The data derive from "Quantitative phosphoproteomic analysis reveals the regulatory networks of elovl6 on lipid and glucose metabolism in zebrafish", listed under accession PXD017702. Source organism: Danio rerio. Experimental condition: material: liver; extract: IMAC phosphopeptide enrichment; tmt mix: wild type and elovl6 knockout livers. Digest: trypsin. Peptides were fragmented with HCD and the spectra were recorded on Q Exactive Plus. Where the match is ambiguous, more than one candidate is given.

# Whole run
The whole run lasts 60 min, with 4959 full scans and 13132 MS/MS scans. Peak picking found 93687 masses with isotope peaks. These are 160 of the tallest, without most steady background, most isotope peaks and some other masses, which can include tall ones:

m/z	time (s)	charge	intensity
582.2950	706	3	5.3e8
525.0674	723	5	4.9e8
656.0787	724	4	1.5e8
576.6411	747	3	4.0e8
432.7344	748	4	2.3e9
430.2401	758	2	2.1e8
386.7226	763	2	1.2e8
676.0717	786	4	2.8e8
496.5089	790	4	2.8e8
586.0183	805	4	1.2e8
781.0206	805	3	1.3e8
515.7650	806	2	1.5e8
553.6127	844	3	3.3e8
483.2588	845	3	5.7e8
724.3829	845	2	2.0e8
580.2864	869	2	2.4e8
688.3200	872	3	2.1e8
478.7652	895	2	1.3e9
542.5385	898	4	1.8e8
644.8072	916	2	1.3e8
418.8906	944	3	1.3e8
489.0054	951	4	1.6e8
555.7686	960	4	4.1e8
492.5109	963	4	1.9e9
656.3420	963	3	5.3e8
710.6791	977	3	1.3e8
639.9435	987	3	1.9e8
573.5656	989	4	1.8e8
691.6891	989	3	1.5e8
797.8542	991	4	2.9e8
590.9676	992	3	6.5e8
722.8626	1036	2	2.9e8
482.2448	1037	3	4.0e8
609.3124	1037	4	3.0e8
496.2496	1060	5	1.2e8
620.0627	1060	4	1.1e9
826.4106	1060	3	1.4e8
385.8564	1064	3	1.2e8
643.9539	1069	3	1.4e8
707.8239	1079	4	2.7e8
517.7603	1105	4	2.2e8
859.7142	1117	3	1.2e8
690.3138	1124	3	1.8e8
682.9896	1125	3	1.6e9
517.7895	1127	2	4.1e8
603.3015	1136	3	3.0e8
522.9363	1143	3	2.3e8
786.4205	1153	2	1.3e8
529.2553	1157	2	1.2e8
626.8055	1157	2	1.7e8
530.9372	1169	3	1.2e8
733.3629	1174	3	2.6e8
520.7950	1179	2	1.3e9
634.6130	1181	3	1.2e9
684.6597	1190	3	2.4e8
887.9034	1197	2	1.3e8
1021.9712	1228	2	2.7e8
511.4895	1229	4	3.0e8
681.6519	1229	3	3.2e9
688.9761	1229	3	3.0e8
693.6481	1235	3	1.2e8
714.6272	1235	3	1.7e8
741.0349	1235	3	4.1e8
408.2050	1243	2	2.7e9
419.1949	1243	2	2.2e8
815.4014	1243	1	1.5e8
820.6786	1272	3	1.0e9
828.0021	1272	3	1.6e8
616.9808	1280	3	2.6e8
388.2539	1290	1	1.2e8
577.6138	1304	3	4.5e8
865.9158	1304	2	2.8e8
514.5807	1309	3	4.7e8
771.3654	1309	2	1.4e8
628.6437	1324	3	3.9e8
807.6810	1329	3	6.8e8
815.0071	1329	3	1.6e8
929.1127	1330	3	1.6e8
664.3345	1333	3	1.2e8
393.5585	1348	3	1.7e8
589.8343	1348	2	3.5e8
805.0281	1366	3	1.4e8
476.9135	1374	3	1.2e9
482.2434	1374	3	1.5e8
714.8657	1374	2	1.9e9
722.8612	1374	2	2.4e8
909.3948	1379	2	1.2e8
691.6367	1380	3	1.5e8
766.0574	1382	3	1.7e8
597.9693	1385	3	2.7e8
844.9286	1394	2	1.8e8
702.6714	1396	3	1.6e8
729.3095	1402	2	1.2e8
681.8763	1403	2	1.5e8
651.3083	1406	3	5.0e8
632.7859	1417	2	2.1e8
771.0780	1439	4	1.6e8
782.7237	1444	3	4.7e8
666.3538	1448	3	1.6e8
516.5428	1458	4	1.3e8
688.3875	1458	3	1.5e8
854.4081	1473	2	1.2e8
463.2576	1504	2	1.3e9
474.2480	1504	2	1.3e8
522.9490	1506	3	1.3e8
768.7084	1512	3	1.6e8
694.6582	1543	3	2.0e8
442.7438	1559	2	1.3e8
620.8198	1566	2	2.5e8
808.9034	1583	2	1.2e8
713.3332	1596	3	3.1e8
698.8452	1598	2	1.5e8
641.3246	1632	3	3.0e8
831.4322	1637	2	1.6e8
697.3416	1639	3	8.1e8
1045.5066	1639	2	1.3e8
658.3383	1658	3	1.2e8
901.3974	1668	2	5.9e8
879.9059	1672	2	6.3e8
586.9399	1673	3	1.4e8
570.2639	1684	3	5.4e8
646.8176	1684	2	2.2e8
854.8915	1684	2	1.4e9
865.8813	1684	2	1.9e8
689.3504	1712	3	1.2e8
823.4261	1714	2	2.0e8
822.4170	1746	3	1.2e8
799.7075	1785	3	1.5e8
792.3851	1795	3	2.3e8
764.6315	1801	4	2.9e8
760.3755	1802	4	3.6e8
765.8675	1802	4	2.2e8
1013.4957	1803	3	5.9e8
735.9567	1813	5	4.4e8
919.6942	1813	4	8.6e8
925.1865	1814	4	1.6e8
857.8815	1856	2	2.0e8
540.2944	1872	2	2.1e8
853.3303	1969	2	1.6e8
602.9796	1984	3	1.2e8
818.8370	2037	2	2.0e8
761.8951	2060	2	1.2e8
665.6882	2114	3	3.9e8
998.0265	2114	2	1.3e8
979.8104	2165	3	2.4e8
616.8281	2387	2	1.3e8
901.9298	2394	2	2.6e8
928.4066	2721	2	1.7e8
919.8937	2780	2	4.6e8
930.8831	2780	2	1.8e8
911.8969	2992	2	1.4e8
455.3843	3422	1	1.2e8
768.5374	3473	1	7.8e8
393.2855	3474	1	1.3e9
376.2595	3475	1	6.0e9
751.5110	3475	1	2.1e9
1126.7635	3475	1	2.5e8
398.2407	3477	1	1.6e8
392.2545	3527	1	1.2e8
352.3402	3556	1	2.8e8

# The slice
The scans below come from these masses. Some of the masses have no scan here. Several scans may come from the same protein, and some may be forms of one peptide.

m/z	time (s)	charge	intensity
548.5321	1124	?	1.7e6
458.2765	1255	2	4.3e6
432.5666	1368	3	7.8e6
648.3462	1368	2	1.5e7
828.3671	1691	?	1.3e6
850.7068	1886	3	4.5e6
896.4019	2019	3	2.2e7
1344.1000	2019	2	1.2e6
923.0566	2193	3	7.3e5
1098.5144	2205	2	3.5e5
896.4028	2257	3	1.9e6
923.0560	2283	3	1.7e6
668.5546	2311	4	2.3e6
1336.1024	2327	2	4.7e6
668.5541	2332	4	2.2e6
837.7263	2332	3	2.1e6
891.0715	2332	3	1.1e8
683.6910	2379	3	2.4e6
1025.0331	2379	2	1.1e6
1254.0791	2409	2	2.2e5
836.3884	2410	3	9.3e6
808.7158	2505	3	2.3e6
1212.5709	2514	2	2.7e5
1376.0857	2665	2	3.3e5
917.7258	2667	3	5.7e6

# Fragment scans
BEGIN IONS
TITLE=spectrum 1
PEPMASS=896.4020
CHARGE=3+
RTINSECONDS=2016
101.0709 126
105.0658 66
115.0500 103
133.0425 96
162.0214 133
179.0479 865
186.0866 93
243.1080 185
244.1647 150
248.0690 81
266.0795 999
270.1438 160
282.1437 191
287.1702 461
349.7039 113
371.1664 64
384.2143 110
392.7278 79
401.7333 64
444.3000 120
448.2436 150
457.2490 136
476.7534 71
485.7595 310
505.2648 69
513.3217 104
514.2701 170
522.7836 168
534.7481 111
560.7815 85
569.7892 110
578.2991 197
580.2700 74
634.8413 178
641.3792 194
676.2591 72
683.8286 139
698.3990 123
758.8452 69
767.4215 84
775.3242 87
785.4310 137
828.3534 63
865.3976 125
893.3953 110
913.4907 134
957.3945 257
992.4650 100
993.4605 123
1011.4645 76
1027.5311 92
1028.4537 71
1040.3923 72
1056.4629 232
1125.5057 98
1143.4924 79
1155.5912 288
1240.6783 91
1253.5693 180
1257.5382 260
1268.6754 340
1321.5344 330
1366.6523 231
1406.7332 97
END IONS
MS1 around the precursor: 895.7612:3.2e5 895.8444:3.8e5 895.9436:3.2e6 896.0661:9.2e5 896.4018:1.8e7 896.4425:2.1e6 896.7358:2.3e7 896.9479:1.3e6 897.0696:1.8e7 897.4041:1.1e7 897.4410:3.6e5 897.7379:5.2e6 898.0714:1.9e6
What each peak is: 101.0709 Q immonium | 115.0500 internal-GG | 133.0425 C(cam) immonium | 179.0479 y1 | 186.0866 internal-QG | 243.1080 internal-QGG | 248.0690 y2-H2O | 266.0795 y2 | 282.1437 internal-PPS | 371.1664 internal-QGGQ | 444.3000 b2 | 513.3217 b3-H3PO4 | 580.2700 internal-PPSPSN | 641.3792 b4-H3PO4 | 676.2591 internal-PSNTM(+15.99)E | 698.3990 b5-H3PO4 | 785.4310 b6-H3PO4 | 865.3976 b6-H2O | 913.4907 b7-H3PO4 | 993.4605 b7-H2O | 1011.4645 b7 | 1027.5311 b9-H3PO4 | 1040.3923 y9 | 1125.5057 b9 | 1155.5912 b10-H3PO4 | 1253.5693 b10 | 1257.5382 y12-CH4SO | 1268.6754 b11-H3PO4 | 1321.5344 y12 | 1366.6523 b11
Top candidate: (+229.16)-TLS(+79.97)QGSQGGQLPPSPSNTM(+15.99)EVSC(+57.02)
Confidence: very high, 98%

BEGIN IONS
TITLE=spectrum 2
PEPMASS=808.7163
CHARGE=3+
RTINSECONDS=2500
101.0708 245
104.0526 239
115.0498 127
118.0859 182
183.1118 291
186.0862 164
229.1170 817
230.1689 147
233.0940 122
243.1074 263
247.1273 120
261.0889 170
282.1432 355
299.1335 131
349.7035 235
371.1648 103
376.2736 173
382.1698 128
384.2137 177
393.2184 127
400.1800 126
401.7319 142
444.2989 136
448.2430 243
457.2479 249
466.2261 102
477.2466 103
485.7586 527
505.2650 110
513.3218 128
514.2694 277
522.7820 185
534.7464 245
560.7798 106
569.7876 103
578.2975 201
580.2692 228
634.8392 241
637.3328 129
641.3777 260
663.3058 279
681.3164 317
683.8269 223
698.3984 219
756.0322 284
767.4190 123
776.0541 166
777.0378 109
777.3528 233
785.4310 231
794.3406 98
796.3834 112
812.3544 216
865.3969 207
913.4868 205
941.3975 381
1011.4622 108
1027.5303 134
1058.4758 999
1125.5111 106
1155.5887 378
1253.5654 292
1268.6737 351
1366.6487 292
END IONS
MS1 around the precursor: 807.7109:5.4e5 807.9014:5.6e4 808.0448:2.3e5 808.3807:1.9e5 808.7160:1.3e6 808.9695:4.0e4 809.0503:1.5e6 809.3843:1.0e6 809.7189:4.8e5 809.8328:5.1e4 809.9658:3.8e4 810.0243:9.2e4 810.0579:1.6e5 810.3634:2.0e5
Against scan 1, the neutral mass is about 263.06 Da lighter. Recurring here: that scan's b2, b7, b9, b10 and b11. Moved by the same mass: scan 1's y12 to 1058.4758 (y10 here).
What each peak is: 101.0708 Q immonium | 104.0526 M immonium | 115.0498 internal-GG | 118.0859 y1 | 186.0862 internal-QG | 229.1170 y2-H2O | 230.1689 whole tag | 233.0940 internal-TM | 243.1074 internal-QGG | 247.1273 y2 | 261.0889 internal-ME | 282.1432 internal-PPS | 299.1335 internal-PSN | 371.1648 internal-QGGQ | 400.1800 internal-PSNT | 444.2989 b2 | 466.2261 internal-PPSPS | 513.3218 b3-H3PO4 | 580.2692 internal-PPSPSN | 641.3777 b4-H3PO4 | 698.3984 b5-H3PO4 | 776.0541 precursor-H3PO4^3 | 785.4310 b6-H3PO4 | 796.3834 b5 | 865.3969 b6-H2O | 913.4868 b7-H3PO4 | 1011.4622 b7 | 1027.5303 b9-H3PO4 | 1058.4758 y10 | 1125.5111 b9 | 1155.5887 b10-H3PO4 | 1253.5654 b10 | 1268.6737 b11-H3PO4 | 1366.6487 b11
Top candidate: (+229.16)-TLS(+79.97)QGSQGGQLPPSPSNTMEV
Confidence: very high, 98%

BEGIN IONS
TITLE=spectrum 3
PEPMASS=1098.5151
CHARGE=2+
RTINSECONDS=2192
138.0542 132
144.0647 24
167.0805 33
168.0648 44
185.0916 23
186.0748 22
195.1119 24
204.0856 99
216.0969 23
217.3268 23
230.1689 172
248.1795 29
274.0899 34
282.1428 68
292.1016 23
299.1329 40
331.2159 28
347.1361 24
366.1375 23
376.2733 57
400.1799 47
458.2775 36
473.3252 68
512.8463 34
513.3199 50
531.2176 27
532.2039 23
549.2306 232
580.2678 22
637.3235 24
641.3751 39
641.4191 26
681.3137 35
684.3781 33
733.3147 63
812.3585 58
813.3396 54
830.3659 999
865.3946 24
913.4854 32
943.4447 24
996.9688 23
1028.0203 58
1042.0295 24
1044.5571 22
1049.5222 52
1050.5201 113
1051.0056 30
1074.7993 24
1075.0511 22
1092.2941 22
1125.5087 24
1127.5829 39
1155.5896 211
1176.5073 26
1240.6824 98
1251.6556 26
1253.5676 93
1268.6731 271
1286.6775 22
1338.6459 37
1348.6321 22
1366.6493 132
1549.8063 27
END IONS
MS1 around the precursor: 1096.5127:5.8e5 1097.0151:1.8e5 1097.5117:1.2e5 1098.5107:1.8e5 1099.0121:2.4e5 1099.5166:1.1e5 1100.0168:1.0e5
Relative to scan 2, the neutral mass is about 228.11 Da lighter. Shared peaks include that scan's b9, b10 and b11. Shifted by that mass: that scan's y10 to 830.3659 (y8 here).
What each peak is: 167.0805 internal-PS-H2O | 185.0916 internal-PS | 195.1119 internal-PP | 216.0969 internal-SQ | 230.1689 whole tag | 282.1428 internal-PPS | 299.1329 internal-PSN | 331.2159 b1 | 347.1361 y3-H2O | 400.1799 internal-PSNT | 513.3199 b3-H3PO4 | 531.2176 y5-H2O | 532.2039 y5-NH3 | 549.2306 y5 | 580.2678 internal-PPSPSN | 641.3751 b4-H3PO4 | 733.3147 y7 | 812.3585 y8-H2O | 813.3396 y8-NH3 | 830.3659 y8 | 865.3946 b6-H2O | 913.4854 b7-H3PO4 | 943.4447 y9 | 1049.5222 precursor-H3PO4^2 | 1125.5087 b9 | 1155.5896 b10-H3PO4 | 1253.5676 b10 | 1268.6731 b11-H3PO4 | 1338.6459 a11 | 1348.6321 b11-H2O | 1366.6493 b11 | 1549.8063 b14-H3PO4
Top candidate: (+229.16)-TLS(+79.97)QGSQGGQLPPSPSNTM
Confidence: high, 85%
Other possibilities: (+229.16)-TLSQGS(+79.97)QGGQLPPSPSNTM - very low, 10%

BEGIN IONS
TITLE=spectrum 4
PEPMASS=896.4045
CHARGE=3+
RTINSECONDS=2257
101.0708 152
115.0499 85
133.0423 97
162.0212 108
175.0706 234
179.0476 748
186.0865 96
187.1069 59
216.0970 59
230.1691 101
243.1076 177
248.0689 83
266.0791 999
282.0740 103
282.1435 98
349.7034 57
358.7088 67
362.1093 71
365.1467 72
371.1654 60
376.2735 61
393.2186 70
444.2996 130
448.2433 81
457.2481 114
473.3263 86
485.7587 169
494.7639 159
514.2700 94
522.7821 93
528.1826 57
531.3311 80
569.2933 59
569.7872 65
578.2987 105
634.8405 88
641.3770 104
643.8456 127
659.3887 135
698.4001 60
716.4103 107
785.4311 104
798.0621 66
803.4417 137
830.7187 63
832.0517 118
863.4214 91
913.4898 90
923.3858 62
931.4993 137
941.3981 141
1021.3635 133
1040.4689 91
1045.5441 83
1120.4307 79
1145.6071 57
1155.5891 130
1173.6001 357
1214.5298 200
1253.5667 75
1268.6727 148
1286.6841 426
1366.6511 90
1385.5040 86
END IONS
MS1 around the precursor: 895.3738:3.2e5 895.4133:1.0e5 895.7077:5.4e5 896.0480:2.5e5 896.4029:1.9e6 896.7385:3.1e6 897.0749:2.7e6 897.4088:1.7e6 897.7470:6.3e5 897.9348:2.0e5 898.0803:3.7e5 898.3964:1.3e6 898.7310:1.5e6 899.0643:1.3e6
The same precursor as scan 1, but 4 min later. A modification may sit on another residue here, which would move the fragments between the two sites. Shared peaks include that scan's b2, y1 and y2.
What each peak is: 101.0708 Q immonium | 115.0499 internal-GG | 133.0423 C(cam) immonium | 179.0476 y1 | 186.0865 internal-QG | 187.1069 internal-VS | 216.0970 internal-SQ | 230.1691 whole tag | 243.1076 internal-QGG | 248.0689 y2-H2O | 266.0791 y2 | 362.1093 internal-PPS(+79.97) | 365.1467 y3 | 371.1654 internal-QGGQ | 444.2996 b2 | 531.3311 b3 | 641.3770 b4-H2O | 659.3887 b4 | 698.4001 b5-H2O | 716.4103 b5 | 785.4311 b6-H2O | 803.4417 b6 | 913.4898 b7-H2O | 931.4993 b7 | 1045.5441 b9 | 1145.6071 a10 | 1155.5891 b10-H2O | 1173.6001 b10 | 1268.6727 b11-H2O | 1286.6841 b11
Top candidate: (+229.16)-TLSQGSQGGQLPPS(+79.97)PSNTM(+15.99)EVSC(+57.02)
Confidence: moderate, 75%
Other possibilities: (+229.16)-TLSQGSQGGQLPPSPS(+79.97)NTM(+15.99)EVSC(+57.02) - very low, 15%; (+229.16)-TLSQGSQGGQLPPSPSNT(+79.97)M(+15.99)EVSC(+57.02) - very low, 5%

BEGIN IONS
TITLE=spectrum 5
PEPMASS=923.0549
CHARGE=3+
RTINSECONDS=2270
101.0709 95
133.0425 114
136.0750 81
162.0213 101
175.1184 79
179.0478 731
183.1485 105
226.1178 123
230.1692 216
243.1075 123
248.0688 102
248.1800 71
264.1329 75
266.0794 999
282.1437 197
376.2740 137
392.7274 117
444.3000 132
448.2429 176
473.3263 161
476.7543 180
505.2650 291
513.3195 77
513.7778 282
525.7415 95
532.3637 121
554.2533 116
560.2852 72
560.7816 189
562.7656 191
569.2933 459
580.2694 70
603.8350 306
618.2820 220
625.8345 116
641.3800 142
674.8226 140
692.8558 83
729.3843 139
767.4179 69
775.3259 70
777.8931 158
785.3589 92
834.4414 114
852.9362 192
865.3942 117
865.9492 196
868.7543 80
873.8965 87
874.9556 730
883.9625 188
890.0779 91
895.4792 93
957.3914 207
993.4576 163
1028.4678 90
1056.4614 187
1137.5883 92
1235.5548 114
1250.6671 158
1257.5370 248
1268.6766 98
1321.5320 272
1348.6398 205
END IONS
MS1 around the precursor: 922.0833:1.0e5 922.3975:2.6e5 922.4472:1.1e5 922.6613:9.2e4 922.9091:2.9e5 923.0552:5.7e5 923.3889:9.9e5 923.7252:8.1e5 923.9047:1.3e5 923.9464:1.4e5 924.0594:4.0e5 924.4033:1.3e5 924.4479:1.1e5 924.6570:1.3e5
Relative to scan 1, the neutral mass is about 79.96 Da heavier. The peaks in common include that scan's b2, y1, y2 and y12.
What each peak is: 101.0709 Q immonium | 133.0425 C(cam) immonium | 179.0478 y1 | 230.1692 whole tag | 243.1075 internal-QGG | 248.0688 y2-H2O | 264.1329 internal-PPS-H2O | 266.0794 y2 | 282.1437 internal-PPS | 444.3000 b2 | 513.3195 b3-H3PO4 | 580.2694 internal-PPSPSN | 641.3800 b4-H3PO4 | 865.3942 b6-H3PO4 | 993.4576 b7-H3PO4 | 1235.5548 b10-H3PO4 | 1257.5370 y12-CH4SO | 1321.5320 y12 | 1348.6398 b11-H3PO4
Top candidate: (+229.16)-TLS(+79.97)QGS(+79.97)QGGQLPPSPSNTM(+15.99)EVSC(+57.02)
Confidence: high, 90%

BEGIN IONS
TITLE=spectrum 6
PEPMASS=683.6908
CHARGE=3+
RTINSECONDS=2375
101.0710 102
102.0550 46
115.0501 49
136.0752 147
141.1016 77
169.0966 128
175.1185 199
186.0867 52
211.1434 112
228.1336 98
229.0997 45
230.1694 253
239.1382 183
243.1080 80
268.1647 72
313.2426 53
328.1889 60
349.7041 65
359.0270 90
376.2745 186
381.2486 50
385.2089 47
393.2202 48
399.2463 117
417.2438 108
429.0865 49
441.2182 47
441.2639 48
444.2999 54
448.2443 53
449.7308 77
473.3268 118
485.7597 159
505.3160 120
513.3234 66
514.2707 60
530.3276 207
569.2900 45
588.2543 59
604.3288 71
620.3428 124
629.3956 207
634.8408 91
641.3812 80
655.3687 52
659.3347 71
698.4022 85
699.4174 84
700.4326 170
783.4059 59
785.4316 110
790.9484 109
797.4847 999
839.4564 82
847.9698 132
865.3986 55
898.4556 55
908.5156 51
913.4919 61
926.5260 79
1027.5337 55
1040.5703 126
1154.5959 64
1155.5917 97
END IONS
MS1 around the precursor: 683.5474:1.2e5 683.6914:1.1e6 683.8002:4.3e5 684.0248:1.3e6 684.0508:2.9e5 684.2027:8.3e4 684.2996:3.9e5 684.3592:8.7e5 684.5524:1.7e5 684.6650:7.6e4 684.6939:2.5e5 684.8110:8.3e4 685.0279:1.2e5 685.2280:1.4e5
What each peak is: 102.0550 E immonium | 141.1016 internal-PA-CO | 169.0966 internal-PA | 175.1185 y1 | 228.1336 internal-LN | 230.1694 whole tag | 239.1382 b2-H2O | 268.1647 internal-PAV | 381.2486 internal-PAVI | 399.2463 y7^2 | 417.2438 y3 | 530.3276 y4 | 629.3956 y5 | 698.4022 internal-K(+229.16)NEP | 699.4174 y10^2 | 700.4326 y6 | 790.9484 y12-H3PO4^2 | 797.4847 y7 | 847.9698 y13-H3PO4^2 | 908.5156 y8-H2O | 926.5260 y8 | 1040.5703 y9 | 1154.5959 b8-H3PO4
Top candidate: (+42.01)-TLNS(+79.97)NK(+229.16)NEPAVILER
Confidence: very high, 99%

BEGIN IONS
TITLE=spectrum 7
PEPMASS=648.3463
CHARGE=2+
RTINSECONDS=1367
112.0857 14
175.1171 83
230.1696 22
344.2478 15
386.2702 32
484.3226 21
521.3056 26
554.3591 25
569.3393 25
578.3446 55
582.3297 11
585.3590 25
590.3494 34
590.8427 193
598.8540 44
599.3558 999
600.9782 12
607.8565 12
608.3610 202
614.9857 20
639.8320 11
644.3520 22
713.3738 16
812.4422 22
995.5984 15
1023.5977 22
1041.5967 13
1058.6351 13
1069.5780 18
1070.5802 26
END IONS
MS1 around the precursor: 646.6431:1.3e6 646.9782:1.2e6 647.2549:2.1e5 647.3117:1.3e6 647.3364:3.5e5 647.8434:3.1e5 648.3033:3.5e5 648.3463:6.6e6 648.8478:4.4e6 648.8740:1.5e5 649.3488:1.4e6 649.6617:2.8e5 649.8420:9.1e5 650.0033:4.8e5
What each peak is: 112.0857 R-NH3 immonium | 175.1171 y1 | 230.1696 whole tag | 386.2702 b1 | 484.3226 y4 | 554.3591 b3-H3PO4 | 599.3558 precursor-H3PO4^2 | 639.8320 precursor-NH3^2 | 644.3520 y5 | 713.3738 y6-H3PO4 | 812.4422 y7-H3PO4 | 1023.5977 b7-H3PO4
Top candidate: (+229.16)-RVS(+79.97)C(+57.02)PLVR
Confidence: very high, 99%

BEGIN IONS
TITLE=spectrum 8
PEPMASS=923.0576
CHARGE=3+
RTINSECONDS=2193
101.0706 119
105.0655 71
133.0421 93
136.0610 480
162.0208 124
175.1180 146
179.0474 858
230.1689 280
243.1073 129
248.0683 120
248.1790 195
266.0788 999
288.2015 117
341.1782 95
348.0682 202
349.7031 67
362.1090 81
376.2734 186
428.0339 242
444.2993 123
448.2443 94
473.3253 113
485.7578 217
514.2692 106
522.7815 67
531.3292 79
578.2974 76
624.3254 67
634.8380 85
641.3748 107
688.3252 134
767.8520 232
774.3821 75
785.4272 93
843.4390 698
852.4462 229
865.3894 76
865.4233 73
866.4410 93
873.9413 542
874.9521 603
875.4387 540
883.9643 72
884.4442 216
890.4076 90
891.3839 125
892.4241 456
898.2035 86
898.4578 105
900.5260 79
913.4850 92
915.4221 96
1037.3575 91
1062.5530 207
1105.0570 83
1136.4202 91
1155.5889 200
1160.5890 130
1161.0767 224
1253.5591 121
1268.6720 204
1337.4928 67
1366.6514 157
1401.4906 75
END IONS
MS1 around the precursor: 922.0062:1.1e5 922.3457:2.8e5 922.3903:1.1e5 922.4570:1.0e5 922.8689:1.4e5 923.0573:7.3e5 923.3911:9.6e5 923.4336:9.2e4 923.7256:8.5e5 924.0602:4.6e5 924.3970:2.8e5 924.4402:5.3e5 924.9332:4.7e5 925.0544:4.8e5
Same precursor as scan 5. A modification may sit on another residue here, which would move the fragments between the two sites. Recurring here: that scan's b2, y1 and y2.
What each peak is: 101.0706 Q immonium | 133.0421 C(cam) immonium | 179.0474 y1 | 230.1689 whole tag | 243.1073 internal-QGG | 248.0683 y2-H2O | 266.0788 y2 | 362.1090 internal-PPS(+79.97) | 444.2993 b2 | 531.3292 b3 | 641.3748 b4-H2O | 785.4272 b6-H3PO4 | 865.3894 b6-H2O | 913.4850 b7-H3PO4 | 1155.5889 b10-H3PO4 | 1253.5591 b10 | 1268.6720 b11-H3PO4 | 1337.4928 y12-CH4SO | 1366.6514 b11 | 1401.4906 y12
Top candidate: (+229.16)-TLSQGS(+79.97)QGGQLPPS(+79.97)PSNTM(+15.99)EVSC(+57.02)
Confidence: moderate, 65%
Other possibilities: (+229.16)-TLSQGS(+79.97)QGGQLPPSPS(+79.97)NTM(+15.99)EVSC(+57.02) - very low, 15%; (+229.16)-TLSQGS(+79.97)QGGQLPPSPSNT(+79.97)M(+15.99)EVSC(+57.02) - very low, 5%; anything else - very low, 15%

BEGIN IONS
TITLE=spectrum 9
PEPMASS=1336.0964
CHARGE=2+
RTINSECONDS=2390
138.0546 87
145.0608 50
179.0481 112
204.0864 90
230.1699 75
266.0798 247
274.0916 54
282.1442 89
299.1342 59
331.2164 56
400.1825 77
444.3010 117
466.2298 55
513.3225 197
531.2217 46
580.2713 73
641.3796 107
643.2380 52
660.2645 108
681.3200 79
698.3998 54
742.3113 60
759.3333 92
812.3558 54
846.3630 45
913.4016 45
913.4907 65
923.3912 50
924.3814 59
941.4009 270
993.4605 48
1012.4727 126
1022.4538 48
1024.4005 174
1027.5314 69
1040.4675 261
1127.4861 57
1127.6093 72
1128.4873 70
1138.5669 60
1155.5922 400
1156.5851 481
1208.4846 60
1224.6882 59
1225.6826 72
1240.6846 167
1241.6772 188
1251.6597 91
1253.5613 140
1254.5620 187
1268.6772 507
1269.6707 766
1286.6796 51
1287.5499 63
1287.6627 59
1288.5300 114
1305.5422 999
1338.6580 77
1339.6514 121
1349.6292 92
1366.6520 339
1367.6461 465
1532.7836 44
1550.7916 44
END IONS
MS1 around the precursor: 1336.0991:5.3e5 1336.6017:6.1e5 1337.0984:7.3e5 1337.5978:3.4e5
Relative to scan 1, the neutral mass is about 16.01 Da lighter. Shared peaks include that scan's b2, b10, b11, y1 and y2. Moved by the same mass: scan 1's y9 to 1024.4005, y12 to 1305.5422.
What each peak is: 145.0608 internal-GS | 179.0481 y1 | 230.1699 whole tag | 266.0798 y2 | 282.1442 internal-PPS | 299.1342 internal-PSN | 331.2164 b1 | 400.1825 internal-PSNT | 444.3010 b2 | 466.2298 internal-PPSPS | 513.3225 b3-H3PO4 | 531.2217 internal-PSNTM | 580.2713 internal-PPSPSN | 641.3796 b4-H3PO4 | 660.2645 internal-PSNTME | 698.3998 b5-H3PO4 | 913.4907 b7-H3PO4 | 993.4605 b7-H2O | 1024.4005 y9 | 1027.5314 b9-H3PO4 | 1155.5922 b10-H3PO4 | 1208.4846 y11 | 1253.5613 b10 | 1254.5620 b10+i | 1268.6772 b11-H3PO4 | 1269.6707 b11-H3PO4+i | 1305.5422 y12 | 1338.6580 a11 | 1339.6514 a11+i | 1349.6292 b11-NH3 | 1366.6520 b11 | 1367.6461 b11+i
Top candidate: (+229.16)-TLS(+79.97)QGSQGGQLPPSPSNTMEVSC(+57.02)
Confidence: high, 85%
Other possibilities: (+229.16)-TLSQGS(+79.97)QGGQLPPSPSNTMEVSC(+57.02) - very low, 10%

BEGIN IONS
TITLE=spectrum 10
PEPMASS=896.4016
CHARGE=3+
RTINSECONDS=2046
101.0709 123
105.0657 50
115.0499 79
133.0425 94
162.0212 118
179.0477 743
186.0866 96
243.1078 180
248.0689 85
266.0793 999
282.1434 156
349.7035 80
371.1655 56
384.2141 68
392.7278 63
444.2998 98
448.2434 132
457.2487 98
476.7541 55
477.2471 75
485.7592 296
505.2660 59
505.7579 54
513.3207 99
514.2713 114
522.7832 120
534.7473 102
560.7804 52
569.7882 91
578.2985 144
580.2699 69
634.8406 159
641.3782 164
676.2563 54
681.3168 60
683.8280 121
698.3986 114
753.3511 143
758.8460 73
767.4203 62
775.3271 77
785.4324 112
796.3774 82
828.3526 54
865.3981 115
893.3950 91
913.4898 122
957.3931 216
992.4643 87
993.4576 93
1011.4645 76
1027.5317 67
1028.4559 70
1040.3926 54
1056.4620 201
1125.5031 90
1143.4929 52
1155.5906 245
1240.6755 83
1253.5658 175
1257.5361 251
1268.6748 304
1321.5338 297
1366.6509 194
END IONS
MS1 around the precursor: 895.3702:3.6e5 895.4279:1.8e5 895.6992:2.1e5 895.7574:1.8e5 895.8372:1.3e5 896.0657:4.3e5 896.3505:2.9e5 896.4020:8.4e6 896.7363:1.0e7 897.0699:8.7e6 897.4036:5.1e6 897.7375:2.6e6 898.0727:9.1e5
Same precursor as scan 1. The peaks in common include scan 1's b7, b9, b10, b11, y1, y2, y9 and y12.
What each peak is: 101.0709 Q immonium | 115.0499 internal-GG | 133.0425 C(cam) immonium | 179.0477 y1 | 186.0866 internal-QG | 243.1078 internal-QGG | 248.0689 y2-H2O | 266.0793 y2 | 282.1434 internal-PPS | 371.1655 internal-QGGQ | 444.2998 b2 | 513.3207 b3-H3PO4 | 580.2699 internal-PPSPSN | 641.3782 b4-H3PO4 | 676.2563 internal-PSNTM(+15.99)E | 698.3986 b5-H3PO4 | 785.4324 b6-H3PO4 | 796.3774 b5 | 865.3981 b6-H2O | 913.4898 b7-H3PO4 | 993.4576 b7-H2O | 1011.4645 b7 | 1027.5317 b9-H3PO4 | 1040.3926 y9 | 1125.5031 b9 | 1155.5906 b10-H3PO4 | 1253.5658 b10 | 1257.5361 y12-CH4SO | 1268.6748 b11-H3PO4 | 1321.5338 y12 | 1366.6509 b11
Top candidate: (+229.16)-TLS(+79.97)QGSQGGQLPPSPSNTM(+15.99)EVSC(+57.02)
Confidence: very high, 99%

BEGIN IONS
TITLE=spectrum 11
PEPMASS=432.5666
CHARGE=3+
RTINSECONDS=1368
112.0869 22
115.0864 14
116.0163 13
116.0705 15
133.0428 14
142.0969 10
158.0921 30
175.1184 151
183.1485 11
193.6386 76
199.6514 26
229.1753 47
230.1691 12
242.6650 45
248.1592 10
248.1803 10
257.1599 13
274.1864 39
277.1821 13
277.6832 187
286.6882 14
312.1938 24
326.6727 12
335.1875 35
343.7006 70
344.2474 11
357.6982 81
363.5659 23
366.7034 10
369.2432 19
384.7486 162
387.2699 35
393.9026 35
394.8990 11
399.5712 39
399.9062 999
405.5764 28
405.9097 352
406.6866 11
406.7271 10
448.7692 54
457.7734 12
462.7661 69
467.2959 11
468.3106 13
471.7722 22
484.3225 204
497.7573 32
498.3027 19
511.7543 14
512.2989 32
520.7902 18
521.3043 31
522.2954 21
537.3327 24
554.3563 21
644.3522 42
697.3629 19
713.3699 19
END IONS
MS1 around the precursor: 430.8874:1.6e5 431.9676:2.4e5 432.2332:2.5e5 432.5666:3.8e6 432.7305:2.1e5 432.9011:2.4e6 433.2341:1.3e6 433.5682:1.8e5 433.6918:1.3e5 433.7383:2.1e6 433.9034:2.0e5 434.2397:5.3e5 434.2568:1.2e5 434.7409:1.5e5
The same neutral mass as scan 7, at another charge and at about the same time. Recurring here: scan 7's y1, y4 and y5.
What each peak is: 112.0869 R-NH3 immonium | 133.0428 C(cam) immonium | 158.0921 y1-NH3 | 175.1184 y1 | 193.6386 b1^2 | 230.1691 whole tag | 242.6650 y4^2 | 257.1599 y2-NH3 | 274.1864 y2 | 277.6832 b3-H3PO4^2 | 326.6727 b3^2 | 357.6982 b4-H3PO4^2 | 387.2699 y3 | 399.9062 precursor-H3PO4^3 | 406.6866 b4^2 | 406.7271 y7-H3PO4^2 | 462.7661 b6-H3PO4^2 | 467.2959 y4-NH3 | 468.3106 b2-NH3 | 484.3225 y4 | 511.7543 b6^2 | 512.2989 b7-H3PO4^2 | 554.3563 b3-H3PO4 | 644.3522 y5 | 713.3699 y6-H3PO4
Top candidate: (+229.16)-RVS(+79.97)C(+57.02)PLVR
Confidence: very high, 99%

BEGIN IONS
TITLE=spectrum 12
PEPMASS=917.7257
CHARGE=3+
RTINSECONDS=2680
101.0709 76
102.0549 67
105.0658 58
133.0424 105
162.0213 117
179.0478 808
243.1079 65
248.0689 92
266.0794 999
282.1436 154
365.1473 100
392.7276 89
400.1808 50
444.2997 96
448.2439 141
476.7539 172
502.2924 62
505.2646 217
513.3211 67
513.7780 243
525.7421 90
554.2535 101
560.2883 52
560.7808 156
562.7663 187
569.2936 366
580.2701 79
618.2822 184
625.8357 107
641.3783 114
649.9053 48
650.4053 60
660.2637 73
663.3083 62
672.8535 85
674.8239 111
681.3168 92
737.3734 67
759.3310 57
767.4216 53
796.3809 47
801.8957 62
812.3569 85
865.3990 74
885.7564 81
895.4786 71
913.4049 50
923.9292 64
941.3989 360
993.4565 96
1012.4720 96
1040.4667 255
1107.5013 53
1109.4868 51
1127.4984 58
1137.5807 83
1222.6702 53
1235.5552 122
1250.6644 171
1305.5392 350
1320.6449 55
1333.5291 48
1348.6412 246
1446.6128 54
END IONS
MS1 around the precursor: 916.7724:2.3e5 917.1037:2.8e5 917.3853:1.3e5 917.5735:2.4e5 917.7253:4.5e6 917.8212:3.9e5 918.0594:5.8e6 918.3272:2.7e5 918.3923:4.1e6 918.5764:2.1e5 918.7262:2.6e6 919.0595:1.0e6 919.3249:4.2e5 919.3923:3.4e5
Compared with scan 9, this peptide measures about 79.98 Da heavier. Recurring here: scan 9's b2, y1, y2 and y12. Moved by the same mass: scan 9's b10 to 1333.5291, b11 to 1446.6128.
What each peak is: 101.0709 Q immonium | 102.0549 E immonium | 133.0424 C(cam) immonium | 179.0478 y1 | 243.1079 internal-QGG | 248.0689 y2-H2O | 266.0794 y2 | 282.1436 internal-PPS | 365.1473 y3 | 400.1808 internal-PSNT | 444.2997 b2 | 513.3211 b3-H3PO4 | 580.2701 internal-PPSPSN | 641.3783 b4-H3PO4 | 660.2637 internal-PSNTME | 796.3809 b5 | 865.3990 b6-H3PO4 | 993.4565 b7-H3PO4 | 1107.5013 b9-H3PO4 | 1235.5552 b10-H3PO4 | 1305.5392 y12 | 1333.5291 b10 | 1348.6412 b11-H3PO4 | 1446.6128 b11
Top candidate: (+229.16)-TLS(+79.97)QGS(+79.97)QGGQLPPSPSNTMEVSC(+57.02)
Confidence: very high, 98%

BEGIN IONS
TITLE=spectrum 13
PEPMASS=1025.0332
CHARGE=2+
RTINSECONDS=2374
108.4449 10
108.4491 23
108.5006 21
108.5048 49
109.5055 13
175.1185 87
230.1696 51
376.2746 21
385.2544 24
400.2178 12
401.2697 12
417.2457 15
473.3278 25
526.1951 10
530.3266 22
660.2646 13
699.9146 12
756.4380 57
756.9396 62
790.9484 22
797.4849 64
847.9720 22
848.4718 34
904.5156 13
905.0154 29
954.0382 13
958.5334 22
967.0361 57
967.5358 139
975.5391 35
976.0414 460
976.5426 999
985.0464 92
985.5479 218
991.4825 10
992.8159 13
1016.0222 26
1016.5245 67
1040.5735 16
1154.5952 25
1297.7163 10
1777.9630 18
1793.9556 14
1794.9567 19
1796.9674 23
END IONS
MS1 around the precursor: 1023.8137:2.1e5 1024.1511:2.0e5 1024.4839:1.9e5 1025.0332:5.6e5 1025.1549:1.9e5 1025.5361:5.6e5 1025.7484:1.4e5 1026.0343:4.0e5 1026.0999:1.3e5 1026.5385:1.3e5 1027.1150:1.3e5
Same neutral mass as scan 6, at another charge and at about the same time. The peaks in common include scan 6's y1, y3, y4, y7 and y9.
What each peak is: 175.1185 y1 | 230.1696 whole tag | 400.2178 y3-NH3 | 417.2457 y3 | 530.3266 y4 | 756.4380 y11^2 | 756.9396 y11^2+i | 790.9484 y12-H3PO4^2 | 797.4849 y7 | 847.9720 y13-H3PO4^2 | 848.4718 y13-H3PO4^2+i | 904.5156 y14-H3PO4^2 | 905.0154 y14-H3PO4^2+i | 976.0414 precursor-H3PO4^2 | 976.5426 precursor-H3PO4^2+i | 991.4825 b6-H2O | 1016.0222 precursor-H2O^2 | 1016.5245 precursor-NH3^2 | 1040.5735 y9 | 1154.5952 b8-H3PO4
Top candidate: (+42.01)-TLNS(+79.97)NK(+229.16)NEPAVILER
Confidence: very high, 99%

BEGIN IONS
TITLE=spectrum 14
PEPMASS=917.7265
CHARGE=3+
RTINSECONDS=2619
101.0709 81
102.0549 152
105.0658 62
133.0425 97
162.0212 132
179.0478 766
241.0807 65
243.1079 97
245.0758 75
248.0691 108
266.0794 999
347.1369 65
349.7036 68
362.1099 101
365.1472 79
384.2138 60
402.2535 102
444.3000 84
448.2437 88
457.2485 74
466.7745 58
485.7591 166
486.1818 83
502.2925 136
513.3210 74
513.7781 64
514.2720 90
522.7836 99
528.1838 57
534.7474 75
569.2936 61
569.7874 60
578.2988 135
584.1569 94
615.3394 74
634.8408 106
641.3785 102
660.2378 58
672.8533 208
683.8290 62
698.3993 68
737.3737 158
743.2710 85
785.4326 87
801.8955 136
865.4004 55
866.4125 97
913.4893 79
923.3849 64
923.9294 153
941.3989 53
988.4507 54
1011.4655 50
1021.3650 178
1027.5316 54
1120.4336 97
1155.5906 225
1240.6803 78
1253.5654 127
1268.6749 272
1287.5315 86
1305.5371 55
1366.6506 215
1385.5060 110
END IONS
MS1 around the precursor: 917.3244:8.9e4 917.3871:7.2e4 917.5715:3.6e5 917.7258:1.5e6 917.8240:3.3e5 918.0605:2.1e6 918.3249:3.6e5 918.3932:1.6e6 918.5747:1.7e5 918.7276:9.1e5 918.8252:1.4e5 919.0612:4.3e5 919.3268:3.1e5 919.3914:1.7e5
Same precursor as scan 12. A modification may sit on another residue here, which would move the fragments between the two sites. Shared peaks include that scan's b2, y1, y2 and y3.
What each peak is: 101.0709 Q immonium | 102.0549 E immonium | 133.0425 C(cam) immonium | 179.0478 y1 | 243.1079 internal-QGG | 248.0691 y2-H2O | 266.0794 y2 | 347.1369 y3-H2O | 362.1099 internal-PPS(+79.97) | 365.1472 y3 | 444.3000 b2 | 513.3210 b3-H3PO4 | 641.3785 b4-H3PO4 | 660.2378 internal-PPS(+79.97)PSN | 698.3993 b5-H3PO4 | 785.4326 b6-H3PO4 | 865.4004 b6-H2O | 913.4893 b7-H3PO4 | 1011.4655 b7 | 1027.5316 b9-H3PO4 | 1155.5906 b10-H3PO4 | 1253.5654 b10 | 1268.6749 b11-H3PO4 | 1287.5315 y12-H3PO4 | 1366.6506 b11 | 1385.5060 y12
Top candidate: (+229.16)-TLS(+79.97)QGSQGGQLPPS(+79.97)PSNTMEVSC(+57.02)
Confidence: moderate, 75%
Other possibilities: (+229.16)-TLS(+79.97)QGSQGGQLPPSPS(+79.97)NTMEVSC(+57.02) - very low, 15%; (+229.16)-TLS(+79.97)QGSQGGQLPPSPSNT(+79.97)MEVSC(+57.02) - very low, 5%

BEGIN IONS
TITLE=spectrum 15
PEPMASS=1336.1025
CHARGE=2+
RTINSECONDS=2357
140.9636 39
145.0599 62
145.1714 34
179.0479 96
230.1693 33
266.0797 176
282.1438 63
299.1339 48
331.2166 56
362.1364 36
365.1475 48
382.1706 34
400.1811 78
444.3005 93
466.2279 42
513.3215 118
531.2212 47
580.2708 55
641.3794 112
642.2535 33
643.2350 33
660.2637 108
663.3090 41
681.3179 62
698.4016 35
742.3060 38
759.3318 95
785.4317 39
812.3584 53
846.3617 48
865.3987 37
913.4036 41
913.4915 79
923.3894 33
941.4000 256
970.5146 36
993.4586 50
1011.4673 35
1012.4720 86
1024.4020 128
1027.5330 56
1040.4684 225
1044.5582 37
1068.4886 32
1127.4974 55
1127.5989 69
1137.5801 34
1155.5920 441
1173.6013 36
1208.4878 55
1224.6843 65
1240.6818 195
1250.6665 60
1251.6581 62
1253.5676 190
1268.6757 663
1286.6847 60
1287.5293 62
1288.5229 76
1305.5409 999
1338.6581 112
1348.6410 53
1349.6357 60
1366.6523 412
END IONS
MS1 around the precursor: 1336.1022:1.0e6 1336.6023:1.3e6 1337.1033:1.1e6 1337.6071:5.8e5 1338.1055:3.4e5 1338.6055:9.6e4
Same precursor as scan 9. Recurring here: that scan's b2, b10, b11, y1, y2, y9, y11 and y12.
What each peak is: 145.0599 internal-GS | 179.0479 y1 | 230.1693 whole tag | 266.0797 y2 | 282.1438 internal-PPS | 299.1339 internal-PSN | 331.2166 b1 | 362.1364 internal-TME | 365.1475 y3 | 400.1811 internal-PSNT | 444.3005 b2 | 466.2279 internal-PPSPS | 513.3215 b3-H3PO4 | 531.2212 internal-PSNTM | 580.2708 internal-PPSPSN | 641.3794 b4-H3PO4 | 660.2637 internal-PSNTME | 698.4016 b5-H3PO4 | 785.4317 b6-H3PO4 | 865.3987 b6-H2O | 913.4915 b7-H3PO4 | 970.5146 b8-H3PO4 | 993.4586 b7-H2O | 1011.4673 b7 | 1024.4020 y9 | 1027.5330 b9-H3PO4 | 1068.4886 b8 | 1155.5920 b10-H3PO4 | 1208.4878 y11 | 1253.5676 b10 | 1268.6757 b11-H3PO4 | 1287.5293 y12-H2O | 1288.5229 y12-NH3 | 1305.5409 y12 | 1338.6581 a11 | 1348.6410 b11-H2O | 1349.6357 b11-NH3 | 1366.6523 b11
Top candidate: (+229.16)-TLS(+79.97)QGSQGGQLPPSPSNTMEVSC(+57.02)
Confidence: high, 95%

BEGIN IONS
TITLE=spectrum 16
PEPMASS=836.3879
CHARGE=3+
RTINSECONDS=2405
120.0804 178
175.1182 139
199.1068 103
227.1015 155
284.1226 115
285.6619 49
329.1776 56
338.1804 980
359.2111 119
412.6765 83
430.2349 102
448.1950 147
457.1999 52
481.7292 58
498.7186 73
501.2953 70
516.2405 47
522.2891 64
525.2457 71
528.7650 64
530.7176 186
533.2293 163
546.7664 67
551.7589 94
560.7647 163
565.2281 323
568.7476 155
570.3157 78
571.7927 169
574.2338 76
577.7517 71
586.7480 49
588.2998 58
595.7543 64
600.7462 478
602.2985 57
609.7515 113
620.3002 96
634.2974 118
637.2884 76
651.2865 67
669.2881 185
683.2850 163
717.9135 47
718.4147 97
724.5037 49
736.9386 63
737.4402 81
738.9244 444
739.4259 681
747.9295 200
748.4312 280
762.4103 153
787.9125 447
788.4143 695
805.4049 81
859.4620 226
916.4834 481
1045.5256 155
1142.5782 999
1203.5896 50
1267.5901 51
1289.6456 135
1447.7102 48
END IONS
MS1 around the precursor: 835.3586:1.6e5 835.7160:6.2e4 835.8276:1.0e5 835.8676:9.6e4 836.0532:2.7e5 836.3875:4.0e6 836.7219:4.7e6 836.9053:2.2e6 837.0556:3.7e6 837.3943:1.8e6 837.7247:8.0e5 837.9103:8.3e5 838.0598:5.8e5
What each peak is: 120.0804 F immonium | 175.1182 y1 | 199.1068 internal-PE-CO | 227.1015 internal-PE | 284.1226 internal-PEG | 285.6619 b3-H3PO4^2 | 329.1776 b4-H3PO4^2 | 338.1804 y2 | 412.6765 b5-H2O^2 | 430.2349 y7^2 | 448.1950 b6-H2O^2 | 457.1999 b6^2 | 481.7292 b7-H3PO4^2 | 501.2953 b2 | 522.2891 internal-PPVLD | 525.2457 b8-H3PO4^2 | 530.7176 b7^2 | 560.7647 b9-H3PO4^2 | 565.2281 b8-H2O^2 | 570.3157 b3-H3PO4 | 571.7927 y10^2 | 574.2338 b8^2 | 588.2998 internal-PVLDY | 600.7462 b9-H2O^2 | 609.7515 b9^2 | 634.2974 b10-H3PO4^2 | 683.2850 b10^2 | 762.4103 y6 | 859.4620 y7 | 916.4834 y8 | 1045.5256 y9 | 1142.5782 y10 | 1267.5901 b10-H3PO4 | 1289.6456 y11 | 1447.7102 y13
Top candidate: (+229.16)-RDS(+79.97)SSAM(+15.99)SAFPEGPPVLDYR
Confidence: high, 90%
Other possibilities: (+229.16)-RDSS(+79.97)SAM(+15.99)SAFPEGPPVLDYR - very low, 10%

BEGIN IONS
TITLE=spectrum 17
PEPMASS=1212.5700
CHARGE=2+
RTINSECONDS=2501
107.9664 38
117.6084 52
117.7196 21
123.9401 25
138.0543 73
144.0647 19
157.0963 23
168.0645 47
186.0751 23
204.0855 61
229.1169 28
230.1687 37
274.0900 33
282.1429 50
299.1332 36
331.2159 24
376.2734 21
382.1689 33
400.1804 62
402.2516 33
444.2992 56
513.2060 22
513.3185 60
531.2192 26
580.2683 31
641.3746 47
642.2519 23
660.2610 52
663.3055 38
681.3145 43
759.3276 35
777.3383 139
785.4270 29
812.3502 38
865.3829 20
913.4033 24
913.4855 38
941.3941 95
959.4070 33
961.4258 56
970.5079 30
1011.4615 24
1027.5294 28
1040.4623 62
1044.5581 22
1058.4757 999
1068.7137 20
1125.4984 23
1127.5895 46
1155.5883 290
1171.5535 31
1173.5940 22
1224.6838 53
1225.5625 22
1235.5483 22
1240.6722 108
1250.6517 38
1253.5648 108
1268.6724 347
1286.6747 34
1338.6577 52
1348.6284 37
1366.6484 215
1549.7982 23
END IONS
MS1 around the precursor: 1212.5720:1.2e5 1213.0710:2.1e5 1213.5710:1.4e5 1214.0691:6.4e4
Same neutral mass as scan 2, at another charge and at about the same time. Recurring here: scan 2's b2, b7, b9, b10, b11 and y10.
What each peak is: 229.1169 y2-H2O | 230.1687 whole tag | 282.1429 internal-PPS | 299.1332 internal-PSN | 331.2159 b1 | 400.1804 internal-PSNT | 444.2992 b2 | 513.3185 b3-H3PO4 | 531.2192 internal-PSNTM | 580.2683 internal-PPSPSN | 641.3746 b4-H3PO4 | 660.2610 internal-PSNTME | 759.3276 y7-H2O | 777.3383 y7 | 785.4270 b6-H3PO4 | 913.4855 b7-H3PO4 | 961.4258 y9 | 970.5079 b8-H3PO4 | 1011.4615 b7 | 1027.5294 b9-H3PO4 | 1040.4623 y10-H2O | 1058.4757 y10 | 1125.4984 b9 | 1155.5883 b10-H3PO4 | 1171.5535 y11 | 1225.5625 a10 | 1235.5483 b10-H2O | 1253.5648 b10 | 1268.6724 b11-H3PO4 | 1338.6577 a11 | 1348.6284 b11-H2O | 1366.6484 b11 | 1549.7982 b14-H3PO4
Top candidate: (+229.16)-TLS(+79.97)QGSQGGQLPPSPSNTMEV
Confidence: high, 90%
Other possibilities: (+229.16)-TLSQGS(+79.97)QGGQLPPSPSNTMEV - very low, 5%

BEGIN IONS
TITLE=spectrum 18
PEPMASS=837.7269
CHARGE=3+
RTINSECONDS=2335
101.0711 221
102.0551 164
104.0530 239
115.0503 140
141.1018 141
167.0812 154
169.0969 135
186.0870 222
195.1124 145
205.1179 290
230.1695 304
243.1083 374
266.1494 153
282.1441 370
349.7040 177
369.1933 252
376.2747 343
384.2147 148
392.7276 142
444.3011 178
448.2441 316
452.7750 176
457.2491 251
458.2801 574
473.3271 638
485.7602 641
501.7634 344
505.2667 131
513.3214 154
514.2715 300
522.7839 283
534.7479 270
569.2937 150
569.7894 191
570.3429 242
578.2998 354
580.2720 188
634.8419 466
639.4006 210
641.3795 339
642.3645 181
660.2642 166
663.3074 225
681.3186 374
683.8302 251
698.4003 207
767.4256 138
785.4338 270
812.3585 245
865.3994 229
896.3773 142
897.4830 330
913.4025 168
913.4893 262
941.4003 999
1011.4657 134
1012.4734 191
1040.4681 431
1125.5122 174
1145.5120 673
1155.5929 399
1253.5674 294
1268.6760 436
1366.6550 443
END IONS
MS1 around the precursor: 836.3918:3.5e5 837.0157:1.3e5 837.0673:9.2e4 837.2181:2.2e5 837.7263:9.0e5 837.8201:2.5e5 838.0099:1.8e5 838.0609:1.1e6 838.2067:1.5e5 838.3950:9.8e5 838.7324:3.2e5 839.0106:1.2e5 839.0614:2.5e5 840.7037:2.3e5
Relative to scan 2, this peptide measures about 87.03 Da heavier. The peaks in common include that scan's b2, b7, b9, b10 and b11. Moved by the same mass: scan 2's y1 to 205.1179 (y2 here), y10 to 1145.5120 (y11 here).
What each peak is: 101.0711 Q immonium | 102.0551 E immonium | 104.0530 M immonium | 205.1179 y2 | 230.1695 whole tag | 243.1083 internal-QGG | 282.1441 internal-PPS | 444.3011 b2 | 513.3214 b3-H3PO4 | 580.2720 internal-PPSPSN | 641.3795 b4-H3PO4 | 660.2642 internal-PSNTME | 698.4003 b5-H3PO4 | 785.4338 b6-H3PO4 | 865.3994 b6-H2O | 913.4893 b7-H3PO4 | 1011.4657 b7 | 1125.5122 b9 | 1145.5120 y11 | 1155.5929 b10-H3PO4 | 1253.5674 b10 | 1268.6760 b11-H3PO4 | 1366.6550 b11
Top candidate: (+229.16)-TLS(+79.97)QGSQGGQLPPSPSNTMEVS
Confidence: high, 85%
Other possibilities: anything else - very low, 15%

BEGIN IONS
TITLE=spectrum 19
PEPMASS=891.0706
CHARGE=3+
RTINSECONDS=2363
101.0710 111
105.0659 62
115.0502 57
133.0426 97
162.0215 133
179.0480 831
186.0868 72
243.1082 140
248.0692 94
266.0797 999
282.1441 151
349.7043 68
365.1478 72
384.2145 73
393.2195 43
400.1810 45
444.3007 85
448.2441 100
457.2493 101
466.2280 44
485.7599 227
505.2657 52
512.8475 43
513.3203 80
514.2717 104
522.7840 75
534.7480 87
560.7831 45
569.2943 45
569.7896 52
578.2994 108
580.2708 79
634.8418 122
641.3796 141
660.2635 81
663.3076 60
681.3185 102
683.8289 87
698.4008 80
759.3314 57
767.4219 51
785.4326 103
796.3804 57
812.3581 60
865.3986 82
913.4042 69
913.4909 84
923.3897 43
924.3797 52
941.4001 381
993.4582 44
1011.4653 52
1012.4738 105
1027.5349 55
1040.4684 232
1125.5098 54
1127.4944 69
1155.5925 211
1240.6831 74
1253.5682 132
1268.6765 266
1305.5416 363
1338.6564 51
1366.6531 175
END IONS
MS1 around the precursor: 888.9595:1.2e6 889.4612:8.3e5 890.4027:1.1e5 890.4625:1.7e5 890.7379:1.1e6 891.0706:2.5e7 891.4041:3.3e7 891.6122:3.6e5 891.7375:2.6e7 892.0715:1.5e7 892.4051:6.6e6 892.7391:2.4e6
The same neutral mass as scan 15, in a different charge state and at about the same time. Shared peaks include that scan's b2, b7, b10, b11, y1, y2, y3 and y12.
What each peak is: 101.0710 Q immonium | 115.0502 internal-GG | 133.0426 C(cam) immonium | 179.0480 y1 | 186.0868 internal-QG | 243.1082 internal-QGG | 248.0692 y2-H2O | 266.0797 y2 | 282.1441 internal-PPS | 365.1478 y3 | 400.1810 internal-PSNT | 444.3007 b2 | 466.2280 internal-PPSPS | 513.3203 b3-H3PO4 | 580.2708 internal-PPSPSN | 641.3796 b4-H3PO4 | 660.2635 internal-PSNTME | 698.4008 b5-H3PO4 | 785.4326 b6-H3PO4 | 796.3804 b5 | 865.3986 b6-H2O | 913.4909 b7-H3PO4 | 993.4582 b7-H2O | 1011.4653 b7 | 1027.5349 b9-H3PO4 | 1125.5098 b9 | 1155.5925 b10-H3PO4 | 1253.5682 b10 | 1268.6765 b11-H3PO4 | 1305.5416 y12 | 1338.6564 a11 | 1366.6531 b11
Top candidate: (+229.16)-TLS(+79.97)QGSQGGQLPPSPSNTMEVSC(+57.02)
Confidence: very high, 98%

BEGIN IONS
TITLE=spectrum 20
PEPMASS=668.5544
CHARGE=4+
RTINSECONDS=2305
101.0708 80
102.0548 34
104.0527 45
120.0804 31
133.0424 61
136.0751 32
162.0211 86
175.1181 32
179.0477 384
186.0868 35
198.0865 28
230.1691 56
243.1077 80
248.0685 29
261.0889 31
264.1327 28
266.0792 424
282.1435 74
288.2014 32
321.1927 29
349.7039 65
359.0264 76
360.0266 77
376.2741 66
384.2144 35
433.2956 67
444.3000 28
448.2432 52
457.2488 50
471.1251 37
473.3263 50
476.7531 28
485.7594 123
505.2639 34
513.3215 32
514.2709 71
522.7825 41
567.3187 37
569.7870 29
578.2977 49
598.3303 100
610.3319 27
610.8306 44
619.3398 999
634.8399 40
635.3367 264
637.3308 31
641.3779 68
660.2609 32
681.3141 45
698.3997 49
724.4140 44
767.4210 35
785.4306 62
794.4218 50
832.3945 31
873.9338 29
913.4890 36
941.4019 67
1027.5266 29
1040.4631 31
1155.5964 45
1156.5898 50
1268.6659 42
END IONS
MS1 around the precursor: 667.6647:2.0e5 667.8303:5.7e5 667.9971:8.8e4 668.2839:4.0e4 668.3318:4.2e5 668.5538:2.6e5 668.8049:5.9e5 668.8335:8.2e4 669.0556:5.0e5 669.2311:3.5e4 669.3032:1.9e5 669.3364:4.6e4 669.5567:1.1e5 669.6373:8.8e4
The same neutral mass as scan 19, in a different charge state. Shared peaks include that scan's b2, y1 and y2.
What each peak is: 101.0708 Q immonium | 102.0548 E immonium | 104.0527 M immonium | 133.0424 C(cam) immonium | 179.0477 y1 | 230.1691 whole tag | 243.1077 internal-QGG | 248.0685 y2-H2O | 264.1327 internal-PPS-H2O | 266.0792 y2 | 282.1435 internal-PPS | 444.3000 b2 | 513.3215 b3-H3PO4 | 641.3779 b4-H3PO4 | 660.2609 internal-PSNTME | 698.3997 b5-H3PO4 | 785.4306 b6-H3PO4 | 913.4890 b7-H3PO4 | 1027.5266 b9-H3PO4 | 1155.5964 b10-H3PO4 | 1156.5898 b10-H3PO4+i | 1268.6659 b11-H3PO4
Top candidate: (+229.16)-TLS(+79.97)QGSQGGQLPPSPSNTMEVSC(+57.02)
Confidence: high, 95%

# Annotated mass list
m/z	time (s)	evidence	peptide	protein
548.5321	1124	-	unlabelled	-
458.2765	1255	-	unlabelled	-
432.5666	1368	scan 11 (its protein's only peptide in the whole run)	(+229.16)-RVS(+79.97)C(+57.02)PLVR	suco (rests on one peptide)
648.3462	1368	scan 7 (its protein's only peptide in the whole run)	(+229.16)-RVS(+79.97)C(+57.02)PLVR	suco (rests on one peptide)
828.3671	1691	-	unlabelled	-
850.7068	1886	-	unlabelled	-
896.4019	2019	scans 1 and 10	(+229.16)-TLS(+79.97)QGSQGGQLPPSPSNTM(+15.99)EVSC(+57.02)	ndrg2
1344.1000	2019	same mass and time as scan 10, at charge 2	(+229.16)-TLS(+79.97)QGSQGGQLPPSPSNTM(+15.99)EVSC(+57.02)	ndrg2
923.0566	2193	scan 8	(+229.16)-TLSQGS(+79.97)QGGQLPPS(+79.97)PSNTM(+15.99)EVSC(+57.02) (site uncertain)	ndrg2
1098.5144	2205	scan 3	(+229.16)-TLS(+79.97)QGSQGGQLPPSPSNTM (site uncertain)	ndrg2
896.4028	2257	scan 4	(+229.16)-TLSQGSQGGQLPPS(+79.97)PSNTM(+15.99)EVSC(+57.02) (site uncertain)	ndrg2
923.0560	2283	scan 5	(+229.16)-TLS(+79.97)QGS(+79.97)QGGQLPPSPSNTM(+15.99)EVSC(+57.02)	ndrg2
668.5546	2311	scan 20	(+229.16)-TLS(+79.97)QGSQGGQLPPSPSNTMEVSC(+57.02)	ndrg2
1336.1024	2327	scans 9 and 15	(+229.16)-TLS(+79.97)QGSQGGQLPPSPSNTMEVSC(+57.02)	ndrg2
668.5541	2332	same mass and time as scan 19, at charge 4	(+229.16)-TLS(+79.97)QGSQGGQLPPSPSNTMEVSC(+57.02)	ndrg2
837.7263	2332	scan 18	(+229.16)-TLS(+79.97)QGSQGGQLPPSPSNTMEVS	ndrg2
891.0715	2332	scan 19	(+229.16)-TLS(+79.97)QGSQGGQLPPSPSNTMEVSC(+57.02)	ndrg2
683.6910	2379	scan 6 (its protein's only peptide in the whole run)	(+42.01)-TLNS(+79.97)NK(+229.16)NEPAVILER	mpp1 (rests on one peptide)
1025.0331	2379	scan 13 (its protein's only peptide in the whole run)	(+42.01)-TLNS(+79.97)NK(+229.16)NEPAVILER	mpp1 (rests on one peptide)
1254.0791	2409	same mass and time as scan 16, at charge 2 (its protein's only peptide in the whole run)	(+229.16)-RDS(+79.97)SSAM(+15.99)SAFPEGPPVLDYR (site uncertain)	abcc12 (rests on one peptide)
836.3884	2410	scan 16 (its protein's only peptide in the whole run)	(+229.16)-RDS(+79.97)SSAM(+15.99)SAFPEGPPVLDYR (site uncertain)	abcc12 (rests on one peptide)
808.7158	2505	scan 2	(+229.16)-TLS(+79.97)QGSQGGQLPPSPSNTMEV	ndrg2
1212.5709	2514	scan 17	(+229.16)-TLS(+79.97)QGSQGGQLPPSPSNTMEV (site uncertain)	ndrg2
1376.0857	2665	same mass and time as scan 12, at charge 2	(+229.16)-TLS(+79.97)QGS(+79.97)QGGQLPPSPSNTMEVSC(+57.02)	ndrg2
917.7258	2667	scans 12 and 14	(+229.16)-TLS(+79.97)QGS(+79.97)QGGQLPPSPSNTMEVSC(+57.02)	ndrg2

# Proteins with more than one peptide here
- Scans 1, 2, 3, 4, 5, 8, 9, 10, 12, 14, 15, 17, 18, 19 and 20: 4 peptides of Protein NDRG2 (ndrg2, Q5PR98). These scans cover residues 346-368 of its 368 residues.